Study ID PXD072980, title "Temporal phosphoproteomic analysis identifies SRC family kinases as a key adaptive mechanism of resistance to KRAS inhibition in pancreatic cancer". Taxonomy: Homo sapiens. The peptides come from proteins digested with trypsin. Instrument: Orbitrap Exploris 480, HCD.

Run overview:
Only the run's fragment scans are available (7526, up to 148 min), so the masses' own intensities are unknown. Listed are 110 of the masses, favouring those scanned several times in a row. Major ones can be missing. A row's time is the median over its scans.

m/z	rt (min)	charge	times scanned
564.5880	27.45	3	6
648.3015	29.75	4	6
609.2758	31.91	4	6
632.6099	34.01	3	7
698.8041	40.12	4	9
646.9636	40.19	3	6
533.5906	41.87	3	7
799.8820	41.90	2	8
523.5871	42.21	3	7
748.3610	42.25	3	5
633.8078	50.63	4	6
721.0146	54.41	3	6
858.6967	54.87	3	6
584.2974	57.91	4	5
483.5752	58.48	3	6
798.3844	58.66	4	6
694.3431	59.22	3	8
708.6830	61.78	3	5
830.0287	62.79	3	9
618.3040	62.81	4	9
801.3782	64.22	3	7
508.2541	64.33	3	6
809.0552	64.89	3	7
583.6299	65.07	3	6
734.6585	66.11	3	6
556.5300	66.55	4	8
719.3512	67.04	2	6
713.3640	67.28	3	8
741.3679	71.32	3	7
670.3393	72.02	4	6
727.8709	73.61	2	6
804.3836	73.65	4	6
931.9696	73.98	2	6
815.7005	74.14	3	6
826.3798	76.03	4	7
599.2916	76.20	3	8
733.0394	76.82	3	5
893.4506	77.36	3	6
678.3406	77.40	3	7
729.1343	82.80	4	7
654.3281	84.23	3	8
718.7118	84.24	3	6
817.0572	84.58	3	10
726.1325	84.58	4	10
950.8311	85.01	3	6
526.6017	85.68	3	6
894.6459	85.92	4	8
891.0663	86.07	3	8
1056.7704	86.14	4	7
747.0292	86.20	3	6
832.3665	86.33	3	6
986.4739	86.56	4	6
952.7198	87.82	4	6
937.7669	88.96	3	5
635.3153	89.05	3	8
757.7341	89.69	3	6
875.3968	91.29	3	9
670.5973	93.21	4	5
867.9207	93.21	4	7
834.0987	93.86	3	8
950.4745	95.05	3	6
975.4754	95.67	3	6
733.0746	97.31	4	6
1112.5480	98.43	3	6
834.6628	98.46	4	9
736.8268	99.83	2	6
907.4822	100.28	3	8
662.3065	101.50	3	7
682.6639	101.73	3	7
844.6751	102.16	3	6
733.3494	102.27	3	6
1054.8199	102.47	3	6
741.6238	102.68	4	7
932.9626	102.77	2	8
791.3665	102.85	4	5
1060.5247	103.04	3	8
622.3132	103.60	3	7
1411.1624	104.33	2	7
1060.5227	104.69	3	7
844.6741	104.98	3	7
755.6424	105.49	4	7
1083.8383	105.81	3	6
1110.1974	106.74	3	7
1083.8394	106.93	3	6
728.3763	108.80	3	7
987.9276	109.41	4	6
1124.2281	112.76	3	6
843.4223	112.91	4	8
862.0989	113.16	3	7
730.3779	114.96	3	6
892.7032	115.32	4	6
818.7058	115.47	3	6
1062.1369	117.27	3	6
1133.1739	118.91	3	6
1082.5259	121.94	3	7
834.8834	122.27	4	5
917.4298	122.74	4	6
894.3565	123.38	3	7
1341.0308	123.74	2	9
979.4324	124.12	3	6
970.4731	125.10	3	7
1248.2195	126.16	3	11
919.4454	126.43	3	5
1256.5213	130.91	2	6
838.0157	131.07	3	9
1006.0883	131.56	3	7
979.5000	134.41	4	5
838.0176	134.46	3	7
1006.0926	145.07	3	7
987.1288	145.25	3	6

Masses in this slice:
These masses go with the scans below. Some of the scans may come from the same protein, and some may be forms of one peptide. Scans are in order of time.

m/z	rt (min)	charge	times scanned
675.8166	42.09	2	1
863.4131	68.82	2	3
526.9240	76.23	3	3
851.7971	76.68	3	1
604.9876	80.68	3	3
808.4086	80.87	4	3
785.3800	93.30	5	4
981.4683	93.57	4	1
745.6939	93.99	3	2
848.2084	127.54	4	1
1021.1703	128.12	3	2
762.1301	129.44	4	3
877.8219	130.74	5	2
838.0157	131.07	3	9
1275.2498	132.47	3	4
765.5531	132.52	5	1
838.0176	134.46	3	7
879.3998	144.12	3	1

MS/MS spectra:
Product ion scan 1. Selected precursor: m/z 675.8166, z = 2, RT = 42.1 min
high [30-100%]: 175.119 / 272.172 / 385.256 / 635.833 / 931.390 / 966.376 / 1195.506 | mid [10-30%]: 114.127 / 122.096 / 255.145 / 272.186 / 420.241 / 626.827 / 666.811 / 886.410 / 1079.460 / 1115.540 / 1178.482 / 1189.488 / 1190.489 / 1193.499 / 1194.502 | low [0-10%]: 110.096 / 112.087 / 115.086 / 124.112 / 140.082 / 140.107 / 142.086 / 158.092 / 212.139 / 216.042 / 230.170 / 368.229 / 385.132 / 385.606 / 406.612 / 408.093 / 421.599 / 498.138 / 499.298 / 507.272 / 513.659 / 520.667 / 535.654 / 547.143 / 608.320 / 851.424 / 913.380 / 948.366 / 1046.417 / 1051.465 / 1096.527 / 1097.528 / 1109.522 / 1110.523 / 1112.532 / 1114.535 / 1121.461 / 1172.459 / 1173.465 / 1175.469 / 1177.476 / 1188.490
Possible identities:
  (tmtpro)-DSTY(ph)DLPR [0.99]
Annotation: y1 (175.12) | y2 (272.17) | y3 (385.26) | y7 (931.39) | b1 (420.24) | b2 (507.27) | b3 (608.32) | b5 (966.38) | b6 (1079.46) | y1-NH3 (158.09) | y2-NH3 (255.15) | y3-NH3 (368.23) | y7-H2O (913.38) | b5-H2O (948.37) | a6 (1051.47) | parent-H3PO4(2+) (626.83) | parent-H2O(2+) (666.81) | STY(ph)D internal (547.14) | immonium R-NH3 (112.09) | immonium Y(ph) (216.04)

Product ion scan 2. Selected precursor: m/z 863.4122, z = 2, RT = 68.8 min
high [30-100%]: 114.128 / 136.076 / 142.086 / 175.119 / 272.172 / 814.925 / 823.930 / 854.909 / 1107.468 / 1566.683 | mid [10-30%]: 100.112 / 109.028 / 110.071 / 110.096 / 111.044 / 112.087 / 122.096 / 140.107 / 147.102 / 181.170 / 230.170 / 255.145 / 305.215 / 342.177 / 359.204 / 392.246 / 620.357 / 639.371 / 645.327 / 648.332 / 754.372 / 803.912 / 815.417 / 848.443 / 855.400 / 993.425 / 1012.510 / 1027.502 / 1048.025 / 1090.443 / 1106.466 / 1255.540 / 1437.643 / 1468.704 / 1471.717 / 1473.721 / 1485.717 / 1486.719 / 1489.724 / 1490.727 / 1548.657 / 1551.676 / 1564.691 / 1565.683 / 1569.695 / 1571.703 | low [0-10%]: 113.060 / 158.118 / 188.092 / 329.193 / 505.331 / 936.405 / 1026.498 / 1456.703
Possible identities:
  (tmtpro)-SLDNGGY(ph)YISPR [0.50]
  (tmtpro)-SLDNGGYY(ph)ISPR [0.50]
Annotation (best match): y1 (175.12) | y2 (272.17) | y3 (359.20) | y9 (1106.47) | b1 (392.25) | b2 (505.33) | b3 (620.36) | b6 (848.44) | y2-NH3 (255.15) | y3-NH3 (342.18) | immonium R-NH3 (112.09) | immonium Y (136.08) | intact tag (305.22)

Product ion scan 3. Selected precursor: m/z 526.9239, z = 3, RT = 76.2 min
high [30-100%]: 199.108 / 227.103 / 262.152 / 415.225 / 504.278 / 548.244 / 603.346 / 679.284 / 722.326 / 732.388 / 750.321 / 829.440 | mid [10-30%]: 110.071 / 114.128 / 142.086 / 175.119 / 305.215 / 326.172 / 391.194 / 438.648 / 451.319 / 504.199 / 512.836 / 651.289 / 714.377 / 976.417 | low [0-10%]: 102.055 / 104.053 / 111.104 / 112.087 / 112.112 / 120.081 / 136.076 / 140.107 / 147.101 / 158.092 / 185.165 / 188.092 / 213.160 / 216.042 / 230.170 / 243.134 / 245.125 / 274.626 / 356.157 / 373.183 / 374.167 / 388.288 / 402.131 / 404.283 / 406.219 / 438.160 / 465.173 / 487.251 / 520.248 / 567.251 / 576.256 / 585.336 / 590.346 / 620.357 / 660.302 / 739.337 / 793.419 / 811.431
Possible identities:
  (tmtpro)-Y(ph)MAPEVLESR [0.99]
Annotation: y1 (175.12) | y2 (262.15) | y3 (391.19) | y4 (504.28) | y5 (603.35) | y6 (732.39) | y7 (829.44) | y7(2+) (415.23) | b1 (548.24) | b2 (679.28) | b3 (750.32) | b5 (976.42) | y1-NH3 (158.09) | y2-NH3 (245.13) | y3-H2O (373.18) | y3-NH3 (374.17) | y4-NH3 (487.25) | y5-H2O (585.34) | y6-H2O (714.38) | y7-H2O (811.43) | y7-H2O(2+) (406.22) | a1 (520.25) | a2 (651.29) | a3 (722.33) | VL-CO internal (185.17) | PE-CO internal (199.11) | VL internal (213.16) | PE internal (227.10) | LE internal (243.13) | PEV internal (326.17) | immonium E (102.06) | immonium M (104.05) | immonium R-NH3 (112.09) | immonium Y (136.08) | immonium Y(ph) (216.04) | intact tag (305.22)

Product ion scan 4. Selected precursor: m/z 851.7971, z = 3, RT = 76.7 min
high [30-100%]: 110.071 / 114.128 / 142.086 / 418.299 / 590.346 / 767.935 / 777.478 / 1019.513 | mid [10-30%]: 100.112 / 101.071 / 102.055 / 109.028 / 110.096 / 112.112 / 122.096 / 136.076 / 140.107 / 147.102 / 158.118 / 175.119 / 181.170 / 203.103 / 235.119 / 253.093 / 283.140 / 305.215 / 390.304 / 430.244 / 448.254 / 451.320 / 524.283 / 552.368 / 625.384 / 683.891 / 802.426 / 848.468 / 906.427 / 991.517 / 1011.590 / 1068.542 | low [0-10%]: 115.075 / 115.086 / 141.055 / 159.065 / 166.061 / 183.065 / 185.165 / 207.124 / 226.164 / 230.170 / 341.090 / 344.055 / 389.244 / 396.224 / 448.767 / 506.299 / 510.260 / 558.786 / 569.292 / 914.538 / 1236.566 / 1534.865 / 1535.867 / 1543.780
Possible identities:
  (tmtpro)-ISTY(ph)GLPAGGIQPHPQTK(tmtpro) [0.99]
Annotation: y1 (451.32) | y1(2+) (226.16) | y2 (552.37) | y4 (777.48) | y4(2+) (389.24) | y5 (914.54) | y6 (1011.59) | y6(2+) (506.30) | y10(2+) (683.89) | y12 (1534.87) | y12(2+) (767.94) | y17(2+) (1068.54) | b1 (418.30) | b5 (906.43) | b6 (1019.51) | y5-H2O(2+) (448.77) | a1 (390.30) | a6 (991.52) | PH-CO internal (207.12) | PH internal (235.12) | PAGG internal (283.14) | GIQP internal (396.22) | PAGGIQ internal (524.28) | immonium Q (101.07) | immonium H (110.07) | immonium Y (136.08) | intact tag (305.22) | y12 iso1 (1535.87)

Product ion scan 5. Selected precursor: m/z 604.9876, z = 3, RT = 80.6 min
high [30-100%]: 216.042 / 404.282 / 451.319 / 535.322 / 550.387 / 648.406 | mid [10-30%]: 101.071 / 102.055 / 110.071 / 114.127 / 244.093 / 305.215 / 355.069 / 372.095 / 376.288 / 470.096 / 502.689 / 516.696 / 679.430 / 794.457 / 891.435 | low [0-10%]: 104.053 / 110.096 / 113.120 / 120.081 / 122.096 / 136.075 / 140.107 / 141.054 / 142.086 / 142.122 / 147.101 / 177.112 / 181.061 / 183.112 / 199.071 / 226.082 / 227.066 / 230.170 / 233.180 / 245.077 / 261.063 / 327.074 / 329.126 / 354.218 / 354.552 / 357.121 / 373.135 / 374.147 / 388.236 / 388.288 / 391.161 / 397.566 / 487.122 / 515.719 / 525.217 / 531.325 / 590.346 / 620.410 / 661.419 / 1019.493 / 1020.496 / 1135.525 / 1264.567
Possible identities:
  (tmtpro)-VMIY(ph)QDEVK(tmtpro) [0.99]
Annotation: y1 (451.32) | y2 (550.39) | y3 (679.43) | y4 (794.46) | b1 (404.28) | b2 (535.32) | b3 (648.41) | b4 (891.44) | b5 (1019.49) | y3-H2O (661.42) | a1 (376.29) | a3 (620.41) | DE-H2O internal (227.07) | QD internal (244.09) | DE internal (245.08) | IY(ph)-CO internal (329.13) | IY(ph) internal (357.12) | Y(ph)Q internal (372.10) | QDE internal (373.14) | Y(ph)QD internal (487.12) | immonium Q (101.07) | immonium E (102.06) | immonium M (104.05) | immonium Y (136.08) | immonium Y(ph) (216.04) | intact tag (305.22)

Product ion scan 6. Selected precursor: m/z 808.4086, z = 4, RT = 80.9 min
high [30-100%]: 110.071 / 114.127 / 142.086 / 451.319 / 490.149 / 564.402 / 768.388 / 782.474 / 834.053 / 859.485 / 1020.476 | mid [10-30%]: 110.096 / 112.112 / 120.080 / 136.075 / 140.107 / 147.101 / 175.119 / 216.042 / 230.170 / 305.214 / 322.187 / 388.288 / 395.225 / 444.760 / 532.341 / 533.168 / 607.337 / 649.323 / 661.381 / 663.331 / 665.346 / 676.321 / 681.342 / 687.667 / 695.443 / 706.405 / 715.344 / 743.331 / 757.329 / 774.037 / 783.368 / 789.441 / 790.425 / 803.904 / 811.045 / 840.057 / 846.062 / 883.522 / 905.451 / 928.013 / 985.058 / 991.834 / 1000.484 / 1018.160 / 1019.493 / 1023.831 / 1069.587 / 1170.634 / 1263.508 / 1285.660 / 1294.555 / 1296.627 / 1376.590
Possible identities:
  (tmtpro)-NLEEDDY(ph)LHK(tmtpro)DTGETSMLK(tmtpro) [0.99]
Annotation: y1 (451.32) | y2 (564.40) | y3 (695.44) | y4 (782.47) | y5 (883.52) | y7 (1069.59) | y8 (1170.63) | y9 (1285.66) | y10(2+) (859.49) | y11(2+) (928.01) | b2 (532.34) | b3 (661.38) | b4 (790.43) | b5 (905.45) | b6 (1020.48) | b7 (1263.51) | b8 (1376.59) | b9(2+) (757.33) | b10(3+) (649.32) | b11(3+) (687.67) | b14(3+) (783.37) | b16(3+) (846.06) | parent-H2O(4+) (803.90) | K(tmtpro)DTG internal (706.41) | immonium H (110.07) | immonium Y (136.08) | immonium Y(ph) (216.04) | intact tag (305.21)

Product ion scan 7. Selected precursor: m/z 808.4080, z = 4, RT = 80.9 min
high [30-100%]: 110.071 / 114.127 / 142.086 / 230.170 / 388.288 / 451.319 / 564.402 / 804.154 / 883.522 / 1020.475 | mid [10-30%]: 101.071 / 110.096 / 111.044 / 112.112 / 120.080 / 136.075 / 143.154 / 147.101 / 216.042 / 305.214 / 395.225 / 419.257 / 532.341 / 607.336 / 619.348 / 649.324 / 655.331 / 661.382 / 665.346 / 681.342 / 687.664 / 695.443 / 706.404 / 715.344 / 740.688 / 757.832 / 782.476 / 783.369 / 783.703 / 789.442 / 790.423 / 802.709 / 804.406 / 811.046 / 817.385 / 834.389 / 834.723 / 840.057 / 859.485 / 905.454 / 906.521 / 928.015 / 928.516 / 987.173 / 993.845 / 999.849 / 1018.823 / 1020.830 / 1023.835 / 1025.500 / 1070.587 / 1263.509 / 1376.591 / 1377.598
The same precursor as scan 6 and at about the same time. Shared peaks include that scan's b14(3+), y1, y2, y3, y4, y5, y10(2+) and y11(2+).
Possible identities:
  (tmtpro)-NLEEDDY(ph)LHK(tmtpro)DTGETSMLK(tmtpro) [0.99]
Annotation: y1 (451.32) | y2 (564.40) | y3 (695.44) | y4 (782.48) | y5 (883.52) | y10(2+) (859.49) | y11(2+) (928.02) | b1 (419.26) | b2 (532.34) | b3 (661.38) | b4 (790.42) | b5 (905.45) | b6 (1020.48) | b7 (1263.51) | b8 (1376.59) | b10(3+) (649.32) | b11(3+) (687.66) | b14(3+) (783.37) | parent-NH3(4+) (804.15) | K(tmtpro)DTG internal (706.40) | immonium H (110.07) | immonium Y (136.08) | immonium Y(ph) (216.04) | intact tag (305.21) | b14(3+) iso1 (783.70) | parent-NH3(4+) iso1 (804.41) | y11(2+) iso1 (928.52) | b8 iso1 (1377.60)

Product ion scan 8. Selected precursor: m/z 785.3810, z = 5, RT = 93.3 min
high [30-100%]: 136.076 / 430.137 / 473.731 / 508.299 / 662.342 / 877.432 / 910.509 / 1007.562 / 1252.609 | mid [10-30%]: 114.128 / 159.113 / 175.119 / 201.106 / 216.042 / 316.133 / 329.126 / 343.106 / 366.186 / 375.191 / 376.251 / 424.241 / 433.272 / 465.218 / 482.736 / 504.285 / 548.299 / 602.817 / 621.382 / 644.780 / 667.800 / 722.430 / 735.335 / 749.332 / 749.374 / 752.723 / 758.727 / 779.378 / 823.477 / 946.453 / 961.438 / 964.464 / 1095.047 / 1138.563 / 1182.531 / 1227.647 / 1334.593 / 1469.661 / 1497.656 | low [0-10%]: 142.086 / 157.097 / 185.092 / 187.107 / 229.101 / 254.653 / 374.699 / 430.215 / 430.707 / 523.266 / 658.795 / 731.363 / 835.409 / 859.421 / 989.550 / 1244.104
Possible identities:
  (tmtpro)-AGDNSQSVY(ph)IPMSPGAHHFDSLGYPSTTLPVHR [0.85]
Annotation: y1 (175.12) | y4 (508.30) | y4(2+) (254.65) | y5 (621.38) | y6 (722.43) | y7 (823.48) | y8 (910.51) | y9 (1007.56) | y9(2+) (504.29) | y11 (1227.65) | y20(2+) (1095.05) | y21(2+) (1138.56) | y23(2+) (1252.61) | y23(3+) (835.41) | b1 (376.25) | b2 (433.27) | b3 (548.30) | b4 (662.34) | b5 (749.37) | b6 (877.43) | b7 (964.46) | y9-H2O (989.55) | y23-NH3(2+) (1244.10) | b5-H2O (731.36) | b6-H2O (859.42) | b7-H2O (946.45) | b19-NH3(2+) (1182.53) | SP-CO internal (157.10) | SV-CO internal (159.11) | SP internal (185.09) | SV internal (187.11) | PM-CO internal (201.11) | PM internal (229.10) | PMS internal (316.13) | VY(ph) internal (343.11) | SVY(ph) internal (430.14) | immonium Y (136.08) | immonium Y(ph) (216.04)

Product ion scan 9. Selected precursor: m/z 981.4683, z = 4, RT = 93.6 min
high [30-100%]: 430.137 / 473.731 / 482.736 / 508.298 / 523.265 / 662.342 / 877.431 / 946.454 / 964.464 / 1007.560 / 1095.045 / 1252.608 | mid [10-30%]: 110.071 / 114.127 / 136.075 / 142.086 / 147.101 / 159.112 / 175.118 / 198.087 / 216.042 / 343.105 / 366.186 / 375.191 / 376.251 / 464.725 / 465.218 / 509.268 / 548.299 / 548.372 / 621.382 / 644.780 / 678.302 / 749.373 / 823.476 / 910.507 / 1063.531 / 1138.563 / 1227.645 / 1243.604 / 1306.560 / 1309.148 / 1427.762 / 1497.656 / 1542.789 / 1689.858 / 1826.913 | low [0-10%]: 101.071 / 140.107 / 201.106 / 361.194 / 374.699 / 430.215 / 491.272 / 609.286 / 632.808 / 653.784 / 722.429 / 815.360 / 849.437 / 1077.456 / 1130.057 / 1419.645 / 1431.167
Same neutral mass as scan 8, in a different charge state and at about the same time. Recurring here: that scan's y6, y7, y8, y9, y11, y20(2+), y21(2+) and y23(2+).
Possible identities:
  (tmtpro)-AGDNSQSVY(ph)IPMSPGAHHFDSLGYPSTTLPVHR [0.99]
Annotation: y1 (175.12) | y4 (508.30) | y5 (621.38) | y6 (722.43) | y7 (823.48) | y8 (910.51) | y9 (1007.56) | y11 (1227.65) | y13 (1427.76) | y14 (1542.79) | y15 (1689.86) | y16 (1826.91) | y20(2+) (1095.05) | y21(2+) (1138.56) | y23(2+) (1252.61) | y24(2+) (1309.15) | b1 (376.25) | b3 (548.30) | b4 (662.34) | b5 (749.37) | b6 (877.43) | b7 (964.46) | b8 (1063.53) | b9 (1306.56) | b10 (1419.65) | y4-NH3 (491.27) | y21-NH3(2+) (1130.06) | y23-H2O(2+) (1243.60) | b7-H2O (946.45) | a6 (849.44) | VY(ph) internal (343.11) | SVY(ph) internal (430.14) | immonium Q (101.07) | immonium H (110.07) | immonium Y (136.08) | immonium Y(ph) (216.04)

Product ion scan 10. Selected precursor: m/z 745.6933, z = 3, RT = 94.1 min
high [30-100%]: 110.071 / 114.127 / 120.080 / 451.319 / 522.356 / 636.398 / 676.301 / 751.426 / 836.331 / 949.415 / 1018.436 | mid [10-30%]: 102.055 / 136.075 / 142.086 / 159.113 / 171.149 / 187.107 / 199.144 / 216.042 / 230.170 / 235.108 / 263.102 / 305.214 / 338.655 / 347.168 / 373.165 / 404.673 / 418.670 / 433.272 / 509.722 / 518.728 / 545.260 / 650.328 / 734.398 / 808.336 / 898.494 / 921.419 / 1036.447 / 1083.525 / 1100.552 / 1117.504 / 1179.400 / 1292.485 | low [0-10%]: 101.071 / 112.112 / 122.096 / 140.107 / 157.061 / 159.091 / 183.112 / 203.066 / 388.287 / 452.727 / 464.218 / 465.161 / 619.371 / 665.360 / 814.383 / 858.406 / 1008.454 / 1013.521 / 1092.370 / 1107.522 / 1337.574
Possible identities:
  (tmtpro)-GAY(ph)C(cam)LSVSDFDNAK(tmtpro) [0.99]
Annotation: y1 (451.32) | y2 (522.36) | y3 (636.40) | y4 (751.43) | y5 (898.49) | y6 (1013.52) | y7 (1100.55) | b2 (433.27) | b3 (676.30) | b4 (836.33) | b5 (949.42) | b6 (1036.45) | b9 (1337.57) | y3-NH3 (619.37) | y4-NH3 (734.40) | y7-NH3 (1083.53) | b6-H2O (1018.44) | b7-H2O (1117.50) | a4 (808.34) | a5 (921.42) | a6 (1008.45) | SV-CO internal (159.11) | SV internal (187.11) | SD internal (203.07) | DF-CO internal (235.11) | DF internal (263.10) | SDFD internal (465.16) | immonium F (120.08) | immonium Y (136.08) | immonium Y(ph) (216.04) | intact tag (305.21)

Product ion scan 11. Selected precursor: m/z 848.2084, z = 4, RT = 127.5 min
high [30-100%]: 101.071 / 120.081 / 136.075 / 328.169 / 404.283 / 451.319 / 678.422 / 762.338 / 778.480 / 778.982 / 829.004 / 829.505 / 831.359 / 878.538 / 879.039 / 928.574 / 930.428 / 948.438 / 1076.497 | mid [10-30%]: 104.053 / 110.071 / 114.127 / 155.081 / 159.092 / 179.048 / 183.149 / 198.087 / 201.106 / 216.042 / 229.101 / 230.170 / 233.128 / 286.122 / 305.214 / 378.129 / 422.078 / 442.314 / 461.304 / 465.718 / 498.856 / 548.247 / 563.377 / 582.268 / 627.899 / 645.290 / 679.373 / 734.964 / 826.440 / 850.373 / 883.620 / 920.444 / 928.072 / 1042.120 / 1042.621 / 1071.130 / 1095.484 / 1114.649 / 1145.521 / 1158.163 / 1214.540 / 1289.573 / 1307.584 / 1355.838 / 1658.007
Possible identities:
  (tmtpro)-VY(ph)DSVQSSGPMVVTSLTEELK(tmtpro)K(tmtpro) [0.99]
Annotation: y1 (451.32) | y2 (883.62) | y2(2+) (442.31) | y3(2+) (498.86) | y4(2+) (563.38) | y5(2+) (627.90) | y6 (1355.84) | y6(2+) (678.42) | y7(2+) (734.96) | y8(2+) (778.48) | y9(2+) (829.00) | y10(2+) (878.54) | y11(2+) (928.07) | y13(2+) (1042.12) | b1 (404.28) | b3 (762.34) | b5 (948.44) | b6 (1076.50) | b9 (1307.58) | b4-H2O (831.36) | b5-H2O (930.43) | b7-H2O (1145.52) | b9-H2O (1289.57) | a5 (920.44) | GP internal (155.08) | PM-CO internal (201.11) | PM internal (229.10) | GPM internal (286.12) | PMV internal (328.17) | immonium Q (101.07) | immonium M (104.05) | immonium Y (136.08) | immonium Y(ph) (216.04) | intact tag (305.21) | y8(2+) iso1 (778.98) | y9(2+) iso1 (829.51) | y10(2+) iso1 (879.04) | y13(2+) iso1 (1042.62)

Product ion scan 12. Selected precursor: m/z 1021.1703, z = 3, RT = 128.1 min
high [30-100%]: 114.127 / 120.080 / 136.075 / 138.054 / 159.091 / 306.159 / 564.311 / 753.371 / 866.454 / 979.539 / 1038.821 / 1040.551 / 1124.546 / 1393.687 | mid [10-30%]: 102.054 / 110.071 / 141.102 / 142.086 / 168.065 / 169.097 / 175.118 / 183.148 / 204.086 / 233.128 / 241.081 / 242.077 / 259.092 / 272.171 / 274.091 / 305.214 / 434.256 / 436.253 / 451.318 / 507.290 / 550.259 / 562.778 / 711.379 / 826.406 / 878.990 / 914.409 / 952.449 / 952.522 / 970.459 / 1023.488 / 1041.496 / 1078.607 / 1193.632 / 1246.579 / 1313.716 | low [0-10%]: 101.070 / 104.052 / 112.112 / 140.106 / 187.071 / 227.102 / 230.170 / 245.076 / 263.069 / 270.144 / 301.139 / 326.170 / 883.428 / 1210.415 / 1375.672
Possible identities:
  (tmtpro)-EFGDLLVDNM(ox)DVPATPLSAY(ph)QIPR [0.90]
Annotation: y1 (175.12) | y2 (272.17) | y7 (914.41) | y9 (1124.55) | y9(2+) (562.78) | y12 (1393.69) | b1 (434.26) | b4 (753.37) | b5 (866.45) | b6 (979.54) | b7 (1078.61) | b8 (1193.63) | y12-H2O (1375.67) | PAT internal (270.14) | immonium Q (101.07) | immonium E (102.05) | immonium M (104.05) | immonium F (120.08) | immonium Y (136.08) | intact tag (305.21)

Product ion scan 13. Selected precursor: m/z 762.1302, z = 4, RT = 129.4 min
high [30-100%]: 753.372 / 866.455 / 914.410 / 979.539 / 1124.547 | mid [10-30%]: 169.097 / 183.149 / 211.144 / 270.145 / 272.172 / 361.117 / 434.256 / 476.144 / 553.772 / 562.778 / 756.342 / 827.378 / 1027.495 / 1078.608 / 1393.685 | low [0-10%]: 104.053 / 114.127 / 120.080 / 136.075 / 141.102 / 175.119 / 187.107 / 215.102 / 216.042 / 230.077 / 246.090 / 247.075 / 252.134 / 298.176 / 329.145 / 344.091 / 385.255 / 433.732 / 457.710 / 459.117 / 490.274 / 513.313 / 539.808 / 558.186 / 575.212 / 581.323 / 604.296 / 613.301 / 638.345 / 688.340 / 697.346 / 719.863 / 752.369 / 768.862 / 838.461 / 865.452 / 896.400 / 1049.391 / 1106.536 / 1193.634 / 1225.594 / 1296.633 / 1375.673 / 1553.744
Compared with scan 12, the neutral mass is about 16.00 Da lighter. The peaks in common include scan 12's b7, b8, y1, y2, y7, y9, y9(2+) and y12.
Possible identities:
  (tmtpro)-EFGDLLVDNMDVPATPLSAY(ph)QIPR [0.99]
Annotation: y1 (175.12) | y2 (272.17) | y3 (385.26) | y4 (513.31) | y5 (756.34) | y6 (827.38) | y7 (914.41) | y7(2+) (457.71) | y8 (1027.50) | y9 (1124.55) | y9(2+) (562.78) | y10 (1225.59) | y10(2+) (613.30) | y11 (1296.63) | y12 (1393.69) | y12(2+) (697.35) | b1 (434.26) | b2 (581.32) | b3 (638.35) | b4 (753.37) | b5 (866.46) | b6 (979.54) | b7 (1078.61) | b8 (1193.63) | b11 (1553.74) | y7-H2O (896.40) | y9-H2O (1106.54) | y9-H2O(2+) (553.77) | y10-H2O(2+) (604.30) | y12-H2O (1375.67) | y12-H2O(2+) (688.34) | a5 (838.46) | PA-CO internal (141.10) | PA internal (169.10) | PL-CO internal (183.15) | VD-CO internal (187.11) | PL internal (211.14) | VD internal (215.10) | DN internal (230.08) | NM internal (246.09) | MD internal (247.08) | PAT-H2O internal (252.13) | PAT internal (270.15) | PLS internal (298.18) | VDN internal (329.15) | DNM internal (361.12) | DNMD internal (476.14) | immonium M (104.05) | immonium F (120.08) | immonium Y (136.08) | immonium Y(ph) (216.04)

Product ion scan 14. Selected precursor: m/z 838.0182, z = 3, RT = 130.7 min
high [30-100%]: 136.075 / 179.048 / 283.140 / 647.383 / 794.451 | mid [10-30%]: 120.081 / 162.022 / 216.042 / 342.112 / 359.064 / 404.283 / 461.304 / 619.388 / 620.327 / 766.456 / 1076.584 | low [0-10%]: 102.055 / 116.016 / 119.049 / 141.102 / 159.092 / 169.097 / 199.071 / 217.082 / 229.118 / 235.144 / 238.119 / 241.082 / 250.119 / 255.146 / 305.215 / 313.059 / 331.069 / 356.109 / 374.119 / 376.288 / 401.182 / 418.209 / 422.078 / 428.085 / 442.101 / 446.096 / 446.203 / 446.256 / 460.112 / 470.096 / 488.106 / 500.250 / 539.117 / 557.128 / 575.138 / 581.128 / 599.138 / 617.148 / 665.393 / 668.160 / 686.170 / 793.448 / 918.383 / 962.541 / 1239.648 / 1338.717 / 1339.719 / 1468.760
Possible identities:
  (tmtpro)-VGWFPANYVEEDY(ph)SEYC(cam) [0.65]
  (tmtpro)-VGWFPANYVEEDYS(ph)EYC(cam) [0.20]
  (tmtpro)-VGWFPANYVEEDYSEY(ph)C(cam) [0.15]
Annotation (best match): y1 (179.05) | y2 (342.11) | b1 (404.28) | b2 (461.30) | b3 (647.38) | b4 (794.45) | b6 (962.54) | b7 (1076.58) | b8 (1239.65) | b9 (1338.72) | a1 (376.29) | a3 (619.39) | a4 (766.46) | PA-CO internal (141.10) | PA internal (169.10) | SE-H2O internal (199.07) | SE internal (217.08) | VE internal (229.12) | PAN internal (283.14) | Y(ph)S-H2O internal (313.06) | Y(ph)S internal (331.07) | EED-H2O internal (356.11) | DY(ph) internal (359.06) | EED internal (374.12) | DY(ph)S-H2O internal (428.09) | Y(ph)SE-H2O internal (442.10) | DY(ph)S internal (446.10) | PANY internal (446.20) | Y(ph)SE internal (460.11) | EDY(ph)-H2O internal (470.10) | EDY(ph) internal (488.11) | EDY(ph)S internal (575.14) | EEDY(ph) internal (617.15) | immonium E (102.06) | immonium F (120.08) | immonium Y (136.08) | immonium W (159.09) | immonium Y(ph) (216.04) | intact tag (305.22) | b9 iso1 (1339.72)

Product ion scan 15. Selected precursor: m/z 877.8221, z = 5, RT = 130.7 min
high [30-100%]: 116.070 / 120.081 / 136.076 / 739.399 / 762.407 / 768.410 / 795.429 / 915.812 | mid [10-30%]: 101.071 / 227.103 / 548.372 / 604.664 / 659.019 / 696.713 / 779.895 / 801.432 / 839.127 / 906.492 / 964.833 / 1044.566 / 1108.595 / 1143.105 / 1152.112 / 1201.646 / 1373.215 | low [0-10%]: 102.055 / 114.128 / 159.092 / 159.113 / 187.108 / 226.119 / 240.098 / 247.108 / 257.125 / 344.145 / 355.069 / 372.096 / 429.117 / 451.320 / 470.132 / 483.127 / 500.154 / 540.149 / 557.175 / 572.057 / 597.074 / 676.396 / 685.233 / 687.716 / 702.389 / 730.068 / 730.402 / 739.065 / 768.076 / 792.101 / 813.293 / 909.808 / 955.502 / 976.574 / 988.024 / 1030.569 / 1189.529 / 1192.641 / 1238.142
Possible identities:
  (tmtpro)-EK(tmtpro)AEERPTFDYLQSVLDDFY(ph)TATEGQYQQQP [0.45]
  (tmtpro)-EK(tmtpro)AEERPTFDYLQSVLDDFYTATEGQY(ph)QQQP [0.40]
Annotation (best match): y1 (116.07) | b6(2+) (676.40) | b10(2+) (906.49) | b10(3+) (604.66) | b11(2+) (988.02) | b11(3+) (659.02) | b12(2+) (1044.57) | b12(3+) (696.71) | b13(2+) (1108.60) | b13(3+) (739.40) | b14(2+) (1152.11) | b14(3+) (768.41) | b15(2+) (1201.65) | b15(3+) (801.43) | b16(3+) (839.13) | b18(2+) (1373.22) | b18(3+) (915.81) | b19(3+) (964.83) | y2-H2O (226.12) | y2-NH3 (227.10) | b14-H2O(2+) (1143.11) | b15-H2O(2+) (1192.64) | SV-CO internal (159.11) | SV internal (187.11) | QQ internal (257.13) | LDD internal (344.15) | immonium Q (101.07) | immonium E (102.06) | immonium F (120.08) | immonium Y (136.08)

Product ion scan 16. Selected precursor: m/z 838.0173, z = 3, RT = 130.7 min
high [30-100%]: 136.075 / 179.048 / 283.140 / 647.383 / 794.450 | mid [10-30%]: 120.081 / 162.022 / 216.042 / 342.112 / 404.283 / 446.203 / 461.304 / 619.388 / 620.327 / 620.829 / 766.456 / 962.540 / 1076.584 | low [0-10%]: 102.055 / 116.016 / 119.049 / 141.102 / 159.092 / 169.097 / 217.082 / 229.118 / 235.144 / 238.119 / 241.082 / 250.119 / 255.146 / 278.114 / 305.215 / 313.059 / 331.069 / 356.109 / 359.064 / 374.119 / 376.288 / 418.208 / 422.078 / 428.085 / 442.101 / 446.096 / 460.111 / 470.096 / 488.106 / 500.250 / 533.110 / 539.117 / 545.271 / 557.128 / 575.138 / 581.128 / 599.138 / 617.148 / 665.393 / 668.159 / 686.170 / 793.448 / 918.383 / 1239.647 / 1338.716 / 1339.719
Possible identities:
  (tmtpro)-VGWFPANYVEEDYSEY(ph)C(cam) [0.70]
  (tmtpro)-VGWFPANYVEEDY(ph)SEYC(cam) [0.20]
  (tmtpro)-VGWFPANYVEEDYS(ph)EYC(cam) [0.05]
Annotation (best match): y1 (179.05) | y2 (422.08) | b1 (404.28) | b2 (461.30) | b3 (647.38) | b4 (794.45) | b6 (962.54) | b7 (1076.58) | b8 (1239.65) | b9 (1338.72) | y3-H2O (533.11) | a1 (376.29) | a3 (619.39) | a4 (766.46) | PA-CO internal (141.10) | PA internal (169.10) | SE internal (217.08) | VE internal (229.12) | NY-CO internal (250.12) | NY internal (278.11) | PAN internal (283.14) | EED-H2O internal (356.11) | EED internal (374.12) | SEY(ph)-H2O internal (442.10) | PANY internal (446.20) | SEY(ph) internal (460.11) | PANYV internal (545.27) | immonium E (102.06) | immonium F (120.08) | immonium Y (136.08) | immonium W (159.09) | immonium Y(ph) (216.04) | intact tag (305.22) | b9 iso1 (1339.72)

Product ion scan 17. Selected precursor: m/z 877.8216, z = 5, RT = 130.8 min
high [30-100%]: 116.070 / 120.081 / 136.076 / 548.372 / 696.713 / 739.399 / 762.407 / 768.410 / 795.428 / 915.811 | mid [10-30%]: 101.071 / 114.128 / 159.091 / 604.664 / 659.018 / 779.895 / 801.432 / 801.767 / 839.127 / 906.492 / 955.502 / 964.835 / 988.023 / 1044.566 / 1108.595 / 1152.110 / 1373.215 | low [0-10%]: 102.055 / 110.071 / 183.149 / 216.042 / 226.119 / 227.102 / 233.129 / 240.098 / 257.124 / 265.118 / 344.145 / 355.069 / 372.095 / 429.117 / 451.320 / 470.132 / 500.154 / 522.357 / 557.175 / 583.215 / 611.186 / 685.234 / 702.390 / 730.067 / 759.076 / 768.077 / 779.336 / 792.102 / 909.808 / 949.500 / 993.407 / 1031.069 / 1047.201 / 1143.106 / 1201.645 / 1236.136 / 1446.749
Possible identities:
  (tmtpro)-EK(tmtpro)AEERPTFDYLQSVLDDFY(ph)TATEGQYQQQP [0.45]
  (tmtpro)-EK(tmtpro)AEERPTFDYLQSVLDDFYTATEGQY(ph)QQQP [0.40]
Annotation (best match): y1 (116.07) | b10(2+) (906.49) | b10(3+) (604.66) | b11(2+) (988.02) | b11(3+) (659.02) | b12(2+) (1044.57) | b12(3+) (696.71) | b13(2+) (1108.60) | b13(3+) (739.40) | b14(2+) (1152.11) | b14(3+) (768.41) | b15(2+) (1201.65) | b15(3+) (801.43) | b16(3+) (839.13) | b18(2+) (1373.22) | b18(3+) (915.81) | b19(2+) (1446.75) | b19(3+) (964.84) | y2-H2O (226.12) | y2-NH3 (227.10) | b14-H2O(2+) (1143.11) | QQ internal (257.12) | LDD internal (344.15) | immonium Q (101.07) | immonium E (102.06) | immonium F (120.08) | immonium Y (136.08) | immonium Y(ph) (216.04) | b15(3+) iso1 (801.77)

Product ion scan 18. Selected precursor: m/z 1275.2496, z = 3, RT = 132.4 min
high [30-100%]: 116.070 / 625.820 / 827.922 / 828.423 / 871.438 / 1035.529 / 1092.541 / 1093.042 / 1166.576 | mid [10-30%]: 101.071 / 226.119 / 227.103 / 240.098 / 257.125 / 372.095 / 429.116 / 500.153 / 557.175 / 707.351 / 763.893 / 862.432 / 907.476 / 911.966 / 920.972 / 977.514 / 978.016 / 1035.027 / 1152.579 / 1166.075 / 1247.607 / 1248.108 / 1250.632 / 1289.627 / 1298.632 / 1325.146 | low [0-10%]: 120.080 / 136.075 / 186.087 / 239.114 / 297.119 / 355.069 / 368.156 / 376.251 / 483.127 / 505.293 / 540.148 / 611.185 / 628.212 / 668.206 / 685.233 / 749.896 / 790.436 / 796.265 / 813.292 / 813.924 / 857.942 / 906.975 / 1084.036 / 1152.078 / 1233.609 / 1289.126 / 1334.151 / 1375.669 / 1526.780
Possible identities:
  (tmtpro)-AEERPTFDYLQSVLDDFYTATEGQY(ph)QQQP [0.85]
  (tmtpro)-AEERPTFDYLQSVLDDFY(ph)TATEGQYQQQP [0.10]
Annotation (best match): y1 (116.07) | b1 (376.25) | b2 (505.29) | b4 (790.44) | b8 (1250.63) | b8(2+) (625.82) | b9(2+) (707.35) | b10 (1526.78) | b10(2+) (763.89) | b11(2+) (827.92) | b12(2+) (871.44) | b13(2+) (920.97) | b14(2+) (977.51) | b15(2+) (1035.03) | b16(2+) (1092.54) | b17(2+) (1166.08) | b18(2+) (1247.61) | y2-H2O (226.12) | y2-NH3 (227.10) | b8-NH3 (1233.61) | b12-H2O(2+) (862.43) | b13-H2O(2+) (911.97) | b16-NH3(2+) (1084.04) | b19-H2O(2+) (1289.13) | b19-NH3(2+) (1289.63) | b20-NH3(2+) (1325.15) | b21-NH3(2+) (1375.67) | GQ internal (186.09) | QQ internal (257.13) | QY(ph) internal (372.10) | GQY(ph) internal (429.12) | QY(ph)Q internal (500.15) | GQY(ph)Q internal (557.18) | QY(ph)QQ internal (628.21) | immonium Q (101.07) | immonium F (120.08) | immonium Y (136.08) | b11(2+) iso1 (828.42) | b14(2+) iso1 (978.02) | b15(2+) iso1 (1035.53) | b16(2+) iso1 (1093.04) | b17(2+) iso1 (1166.58) | b18(2+) iso1 (1248.11)

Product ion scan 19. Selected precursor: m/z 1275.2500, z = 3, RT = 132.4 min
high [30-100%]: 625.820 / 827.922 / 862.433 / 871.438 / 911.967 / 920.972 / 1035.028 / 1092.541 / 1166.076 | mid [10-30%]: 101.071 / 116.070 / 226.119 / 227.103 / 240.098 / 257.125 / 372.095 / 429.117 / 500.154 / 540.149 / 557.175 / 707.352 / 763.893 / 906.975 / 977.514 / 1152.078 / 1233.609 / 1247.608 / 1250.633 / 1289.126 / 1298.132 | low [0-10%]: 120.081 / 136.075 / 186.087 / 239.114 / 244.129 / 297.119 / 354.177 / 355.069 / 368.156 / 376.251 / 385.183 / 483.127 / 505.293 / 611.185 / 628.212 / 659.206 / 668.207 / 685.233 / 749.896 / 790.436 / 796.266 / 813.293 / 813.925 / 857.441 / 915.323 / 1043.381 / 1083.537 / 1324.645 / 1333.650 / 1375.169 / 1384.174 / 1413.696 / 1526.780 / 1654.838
Same precursor as scan 18 and at about the same time. Recurring here: scan 18's b12(2+), b13(2+), b14(2+), b15(2+), b16(2+), b17(2+), b18(2+) and y1.
Possible identities:
  (tmtpro)-AEERPTFDYLQSVLDDFYTATEGQY(ph)QQQP [0.99]
Annotation: y1 (116.07) | y2 (244.13) | b1 (376.25) | b2 (505.29) | b4 (790.44) | b8 (1250.63) | b8(2+) (625.82) | b9 (1413.70) | b9(2+) (707.35) | b10 (1526.78) | b10(2+) (763.89) | b11 (1654.84) | b11(2+) (827.92) | b12(2+) (871.44) | b13(2+) (920.97) | b14(2+) (977.51) | b15(2+) (1035.03) | b16(2+) (1092.54) | b17(2+) (1166.08) | b18(2+) (1247.61) | b19(2+) (1298.13) | b20(2+) (1333.65) | b21(2+) (1384.17) | y2-H2O (226.12) | y2-NH3 (227.10) | y3-H2O (354.18) | b8-NH3 (1233.61) | b12-H2O(2+) (862.43) | b13-H2O(2+) (911.97) | b16-H2O(2+) (1083.54) | b19-H2O(2+) (1289.13) | b20-H2O(2+) (1324.65) | b21-H2O(2+) (1375.17) | GQ internal (186.09) | QQ internal (257.13) | QY(ph) internal (372.10) | QQQ internal (385.18) | GQY(ph) internal (429.12) | QY(ph)Q internal (500.15) | GQY(ph)Q internal (557.18) | QY(ph)QQ internal (628.21) | immonium Q (101.07) | immonium F (120.08) | immonium Y (136.08)

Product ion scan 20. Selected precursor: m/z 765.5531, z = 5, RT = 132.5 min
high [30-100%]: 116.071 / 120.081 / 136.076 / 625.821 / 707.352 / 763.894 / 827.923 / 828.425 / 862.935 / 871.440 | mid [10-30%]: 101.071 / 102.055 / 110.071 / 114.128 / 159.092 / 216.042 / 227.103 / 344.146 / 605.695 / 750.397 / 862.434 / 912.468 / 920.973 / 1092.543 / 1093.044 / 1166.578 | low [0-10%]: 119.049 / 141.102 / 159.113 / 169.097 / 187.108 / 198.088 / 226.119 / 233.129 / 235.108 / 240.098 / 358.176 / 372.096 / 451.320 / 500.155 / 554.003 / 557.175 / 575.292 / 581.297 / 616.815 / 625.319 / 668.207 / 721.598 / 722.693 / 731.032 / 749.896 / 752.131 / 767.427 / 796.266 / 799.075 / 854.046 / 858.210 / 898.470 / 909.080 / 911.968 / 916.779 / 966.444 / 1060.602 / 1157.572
Possible identities:
  (tmtpro)-AEERPTFDYLQSVLDDFYTATEGQY(ph)QQQP [0.45]
  (tmtpro)-AEERPTFDYLQSVLDDFY(ph)TATEGQYQQQP [0.40]
Annotation (best match): y1 (116.07) | b8(2+) (625.82) | b9(2+) (707.35) | b10(2+) (763.89) | b11(2+) (827.92) | b12(2+) (871.44) | b13(2+) (920.97) | b16(2+) (1092.54) | y2-H2O (226.12) | y2-NH3 (227.10) | b8-H2O(2+) (616.82) | b12-H2O(2+) (862.43) | b13-H2O(2+) (911.97) | b13-NH3(2+) (912.47) | b17-NH3(2+) (1157.57) | SV-CO internal (159.11) | SV-H2O internal (169.10) | SV internal (187.11) | LDD internal (344.15) | QY(ph) internal (372.10) | QY(ph)Q internal (500.16) | GQY(ph)Q internal (557.18) | immonium Q (101.07) | immonium E (102.06) | immonium F (120.08) | immonium Y (136.08) | immonium Y(ph) (216.04) | b11(2+) iso1 (828.43) | b12-H2O(2+) iso1 (862.94) | b16(2+) iso1 (1093.04)

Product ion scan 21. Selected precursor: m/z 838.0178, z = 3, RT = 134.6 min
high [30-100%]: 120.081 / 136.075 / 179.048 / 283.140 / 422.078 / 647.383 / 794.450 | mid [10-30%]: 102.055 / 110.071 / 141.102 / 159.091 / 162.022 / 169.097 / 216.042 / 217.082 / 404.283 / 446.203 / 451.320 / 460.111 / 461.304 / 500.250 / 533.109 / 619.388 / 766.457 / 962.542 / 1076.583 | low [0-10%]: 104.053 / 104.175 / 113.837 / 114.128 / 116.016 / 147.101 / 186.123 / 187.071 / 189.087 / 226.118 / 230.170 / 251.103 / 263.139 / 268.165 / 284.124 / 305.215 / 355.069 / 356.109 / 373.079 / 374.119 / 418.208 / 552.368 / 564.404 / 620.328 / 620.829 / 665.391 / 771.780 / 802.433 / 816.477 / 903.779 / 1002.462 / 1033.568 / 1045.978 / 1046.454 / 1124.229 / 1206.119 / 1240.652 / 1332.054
Possible identities:
  (tmtpro)-VGWFPANYVEEDYSEY(ph)C(cam) [0.99]
Annotation: y1 (179.05) | y2 (422.08) | b1 (404.28) | b2 (461.30) | b3 (647.38) | b4 (794.45) | b6 (962.54) | b7 (1076.58) | y3-H2O (533.11) | a3 (619.39) | a4 (766.46) | PA-CO internal (141.10) | PA internal (169.10) | SE-CO internal (189.09) | SE internal (217.08) | YS internal (251.10) | YV internal (263.14) | PAN internal (283.14) | EY(ph)-H2O internal (355.07) | EED-H2O internal (356.11) | EY(ph) internal (373.08) | EED internal (374.12) | PANY internal (446.20) | SEY(ph) internal (460.11) | immonium E (102.06) | immonium F (120.08) | immonium Y (136.08) | immonium W (159.09) | immonium Y(ph) (216.04) | intact tag (305.22)

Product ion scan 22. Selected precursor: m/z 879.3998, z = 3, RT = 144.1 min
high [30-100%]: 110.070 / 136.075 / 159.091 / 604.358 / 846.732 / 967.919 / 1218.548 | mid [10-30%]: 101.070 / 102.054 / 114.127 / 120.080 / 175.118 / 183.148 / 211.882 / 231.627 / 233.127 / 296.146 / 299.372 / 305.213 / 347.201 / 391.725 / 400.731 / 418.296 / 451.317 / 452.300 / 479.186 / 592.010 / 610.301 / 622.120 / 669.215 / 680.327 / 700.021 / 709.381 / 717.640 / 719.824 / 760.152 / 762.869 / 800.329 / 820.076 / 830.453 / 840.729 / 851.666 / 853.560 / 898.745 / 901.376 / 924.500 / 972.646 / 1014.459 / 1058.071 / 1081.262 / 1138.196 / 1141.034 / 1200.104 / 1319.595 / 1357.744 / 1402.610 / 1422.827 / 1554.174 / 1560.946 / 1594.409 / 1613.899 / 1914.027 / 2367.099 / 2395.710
Possible identities:
  (tmtpro)-IADPEHDHTGFLT(ph)EY(ph)VATR [0.60]
  (tmtpro)-IADPEHDHTGFLTEY(ph)VAT(ph)R [0.35]
Annotation (best match): y1 (175.12) | y3 (347.20) | b1 (418.30) | b3 (604.36) | b5 (830.45) | b8(2+) (610.30) | b11(2+) (762.87) | y6-H2O (800.33) | y7-H3PO4 (901.38) | y8-H3PO4 (1014.46) | y10-H3PO4 (1218.55) | y11-H3PO4 (1319.60) | y16-H3PO4(2+) (967.92) | b10-H2O(2+) (680.33) | parent-H3PO4(3+) (846.73) | DPEH internal (479.19) | immonium E (102.05) | immonium H (110.07) | immonium F (120.08) | immonium Y (136.08) | intact tag (305.21)

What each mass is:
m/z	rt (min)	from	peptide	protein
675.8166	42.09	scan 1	(tmtpro)-DSTY(ph)DLPR	GAB2
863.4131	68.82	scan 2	(tmtpro)-SLDNGGY(ph)YISPR (site uncertain)	LYN
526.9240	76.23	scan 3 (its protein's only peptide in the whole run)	(tmtpro)-Y(ph)MAPEVLESR	TGFBR2 (rests on one peptide)
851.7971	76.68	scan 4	(tmtpro)-ISTY(ph)GLPAGGIQPHPQTK(tmtpro)	CD2AP
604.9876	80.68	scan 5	(tmtpro)-VMIY(ph)QDEVK(tmtpro)	CAVIN1
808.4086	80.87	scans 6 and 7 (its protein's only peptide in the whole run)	(tmtpro)-NLEEDDY(ph)LHK(tmtpro)DTGETSMLK(tmtpro)	STEAP1 (rests on one peptide)
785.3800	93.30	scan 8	(tmtpro)-AGDNSQSVY(ph)IPMSPGAHHFDSLGYPSTTLPVHR	GAB2
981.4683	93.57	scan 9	(tmtpro)-AGDNSQSVY(ph)IPMSPGAHHFDSLGYPSTTLPVHR	GAB2
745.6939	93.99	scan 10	(tmtpro)-GAY(ph)C(cam)LSVSDFDNAK(tmtpro)	SRC
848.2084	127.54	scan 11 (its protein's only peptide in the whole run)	(tmtpro)-VY(ph)DSVQSSGPMVVTSLTEELK(tmtpro)K(tmtpro)	SOCS6 (rests on one peptide)
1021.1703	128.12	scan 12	(tmtpro)-EFGDLLVDNM(ox)DVPATPLSAY(ph)QIPR	GAB2
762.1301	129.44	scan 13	(tmtpro)-EFGDLLVDNMDVPATPLSAY(ph)QIPR	GAB2
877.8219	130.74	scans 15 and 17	(tmtpro)-EK(tmtpro)AEERPTFDYLQSVLDDFY(ph)TATEGQYQQQP (site uncertain)	LYN
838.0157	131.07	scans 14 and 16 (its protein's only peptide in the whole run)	(tmtpro)-VGWFPANYVEEDYSEY(ph)C(cam) (site uncertain)	VAV1 (rests on one peptide)
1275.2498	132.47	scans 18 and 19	(tmtpro)-AEERPTFDYLQSVLDDFYTATEGQY(ph)QQQP	LYN
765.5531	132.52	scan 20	(tmtpro)-AEERPTFDYLQSVLDDFYTATEGQY(ph)QQQP (site uncertain)	LYN
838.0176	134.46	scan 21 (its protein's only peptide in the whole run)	(tmtpro)-VGWFPANYVEEDYSEY(ph)C(cam)	VAV1 (rests on one peptide)
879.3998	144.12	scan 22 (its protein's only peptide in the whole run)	(tmtpro)-IADPEHDHTGFLT(ph)EY(ph)VATR (site uncertain)	MAPK3 (rests on one peptide)

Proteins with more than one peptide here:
- Scans 1, 8, 9, 12 and 13: 3 peptides of GRB2-associated-binding protein 2 (GAB2, Q9UQC2). These scans cover residues 263-270, 305-328 and 468-500 of its 676 residues.
- Scans 2, 15, 17, 18, 19 and 20: 3 peptides of Tyrosine-protein kinase Lyn (LYN, P07948). These scans cover residues 187-198 and 482-512 of its 512 residues.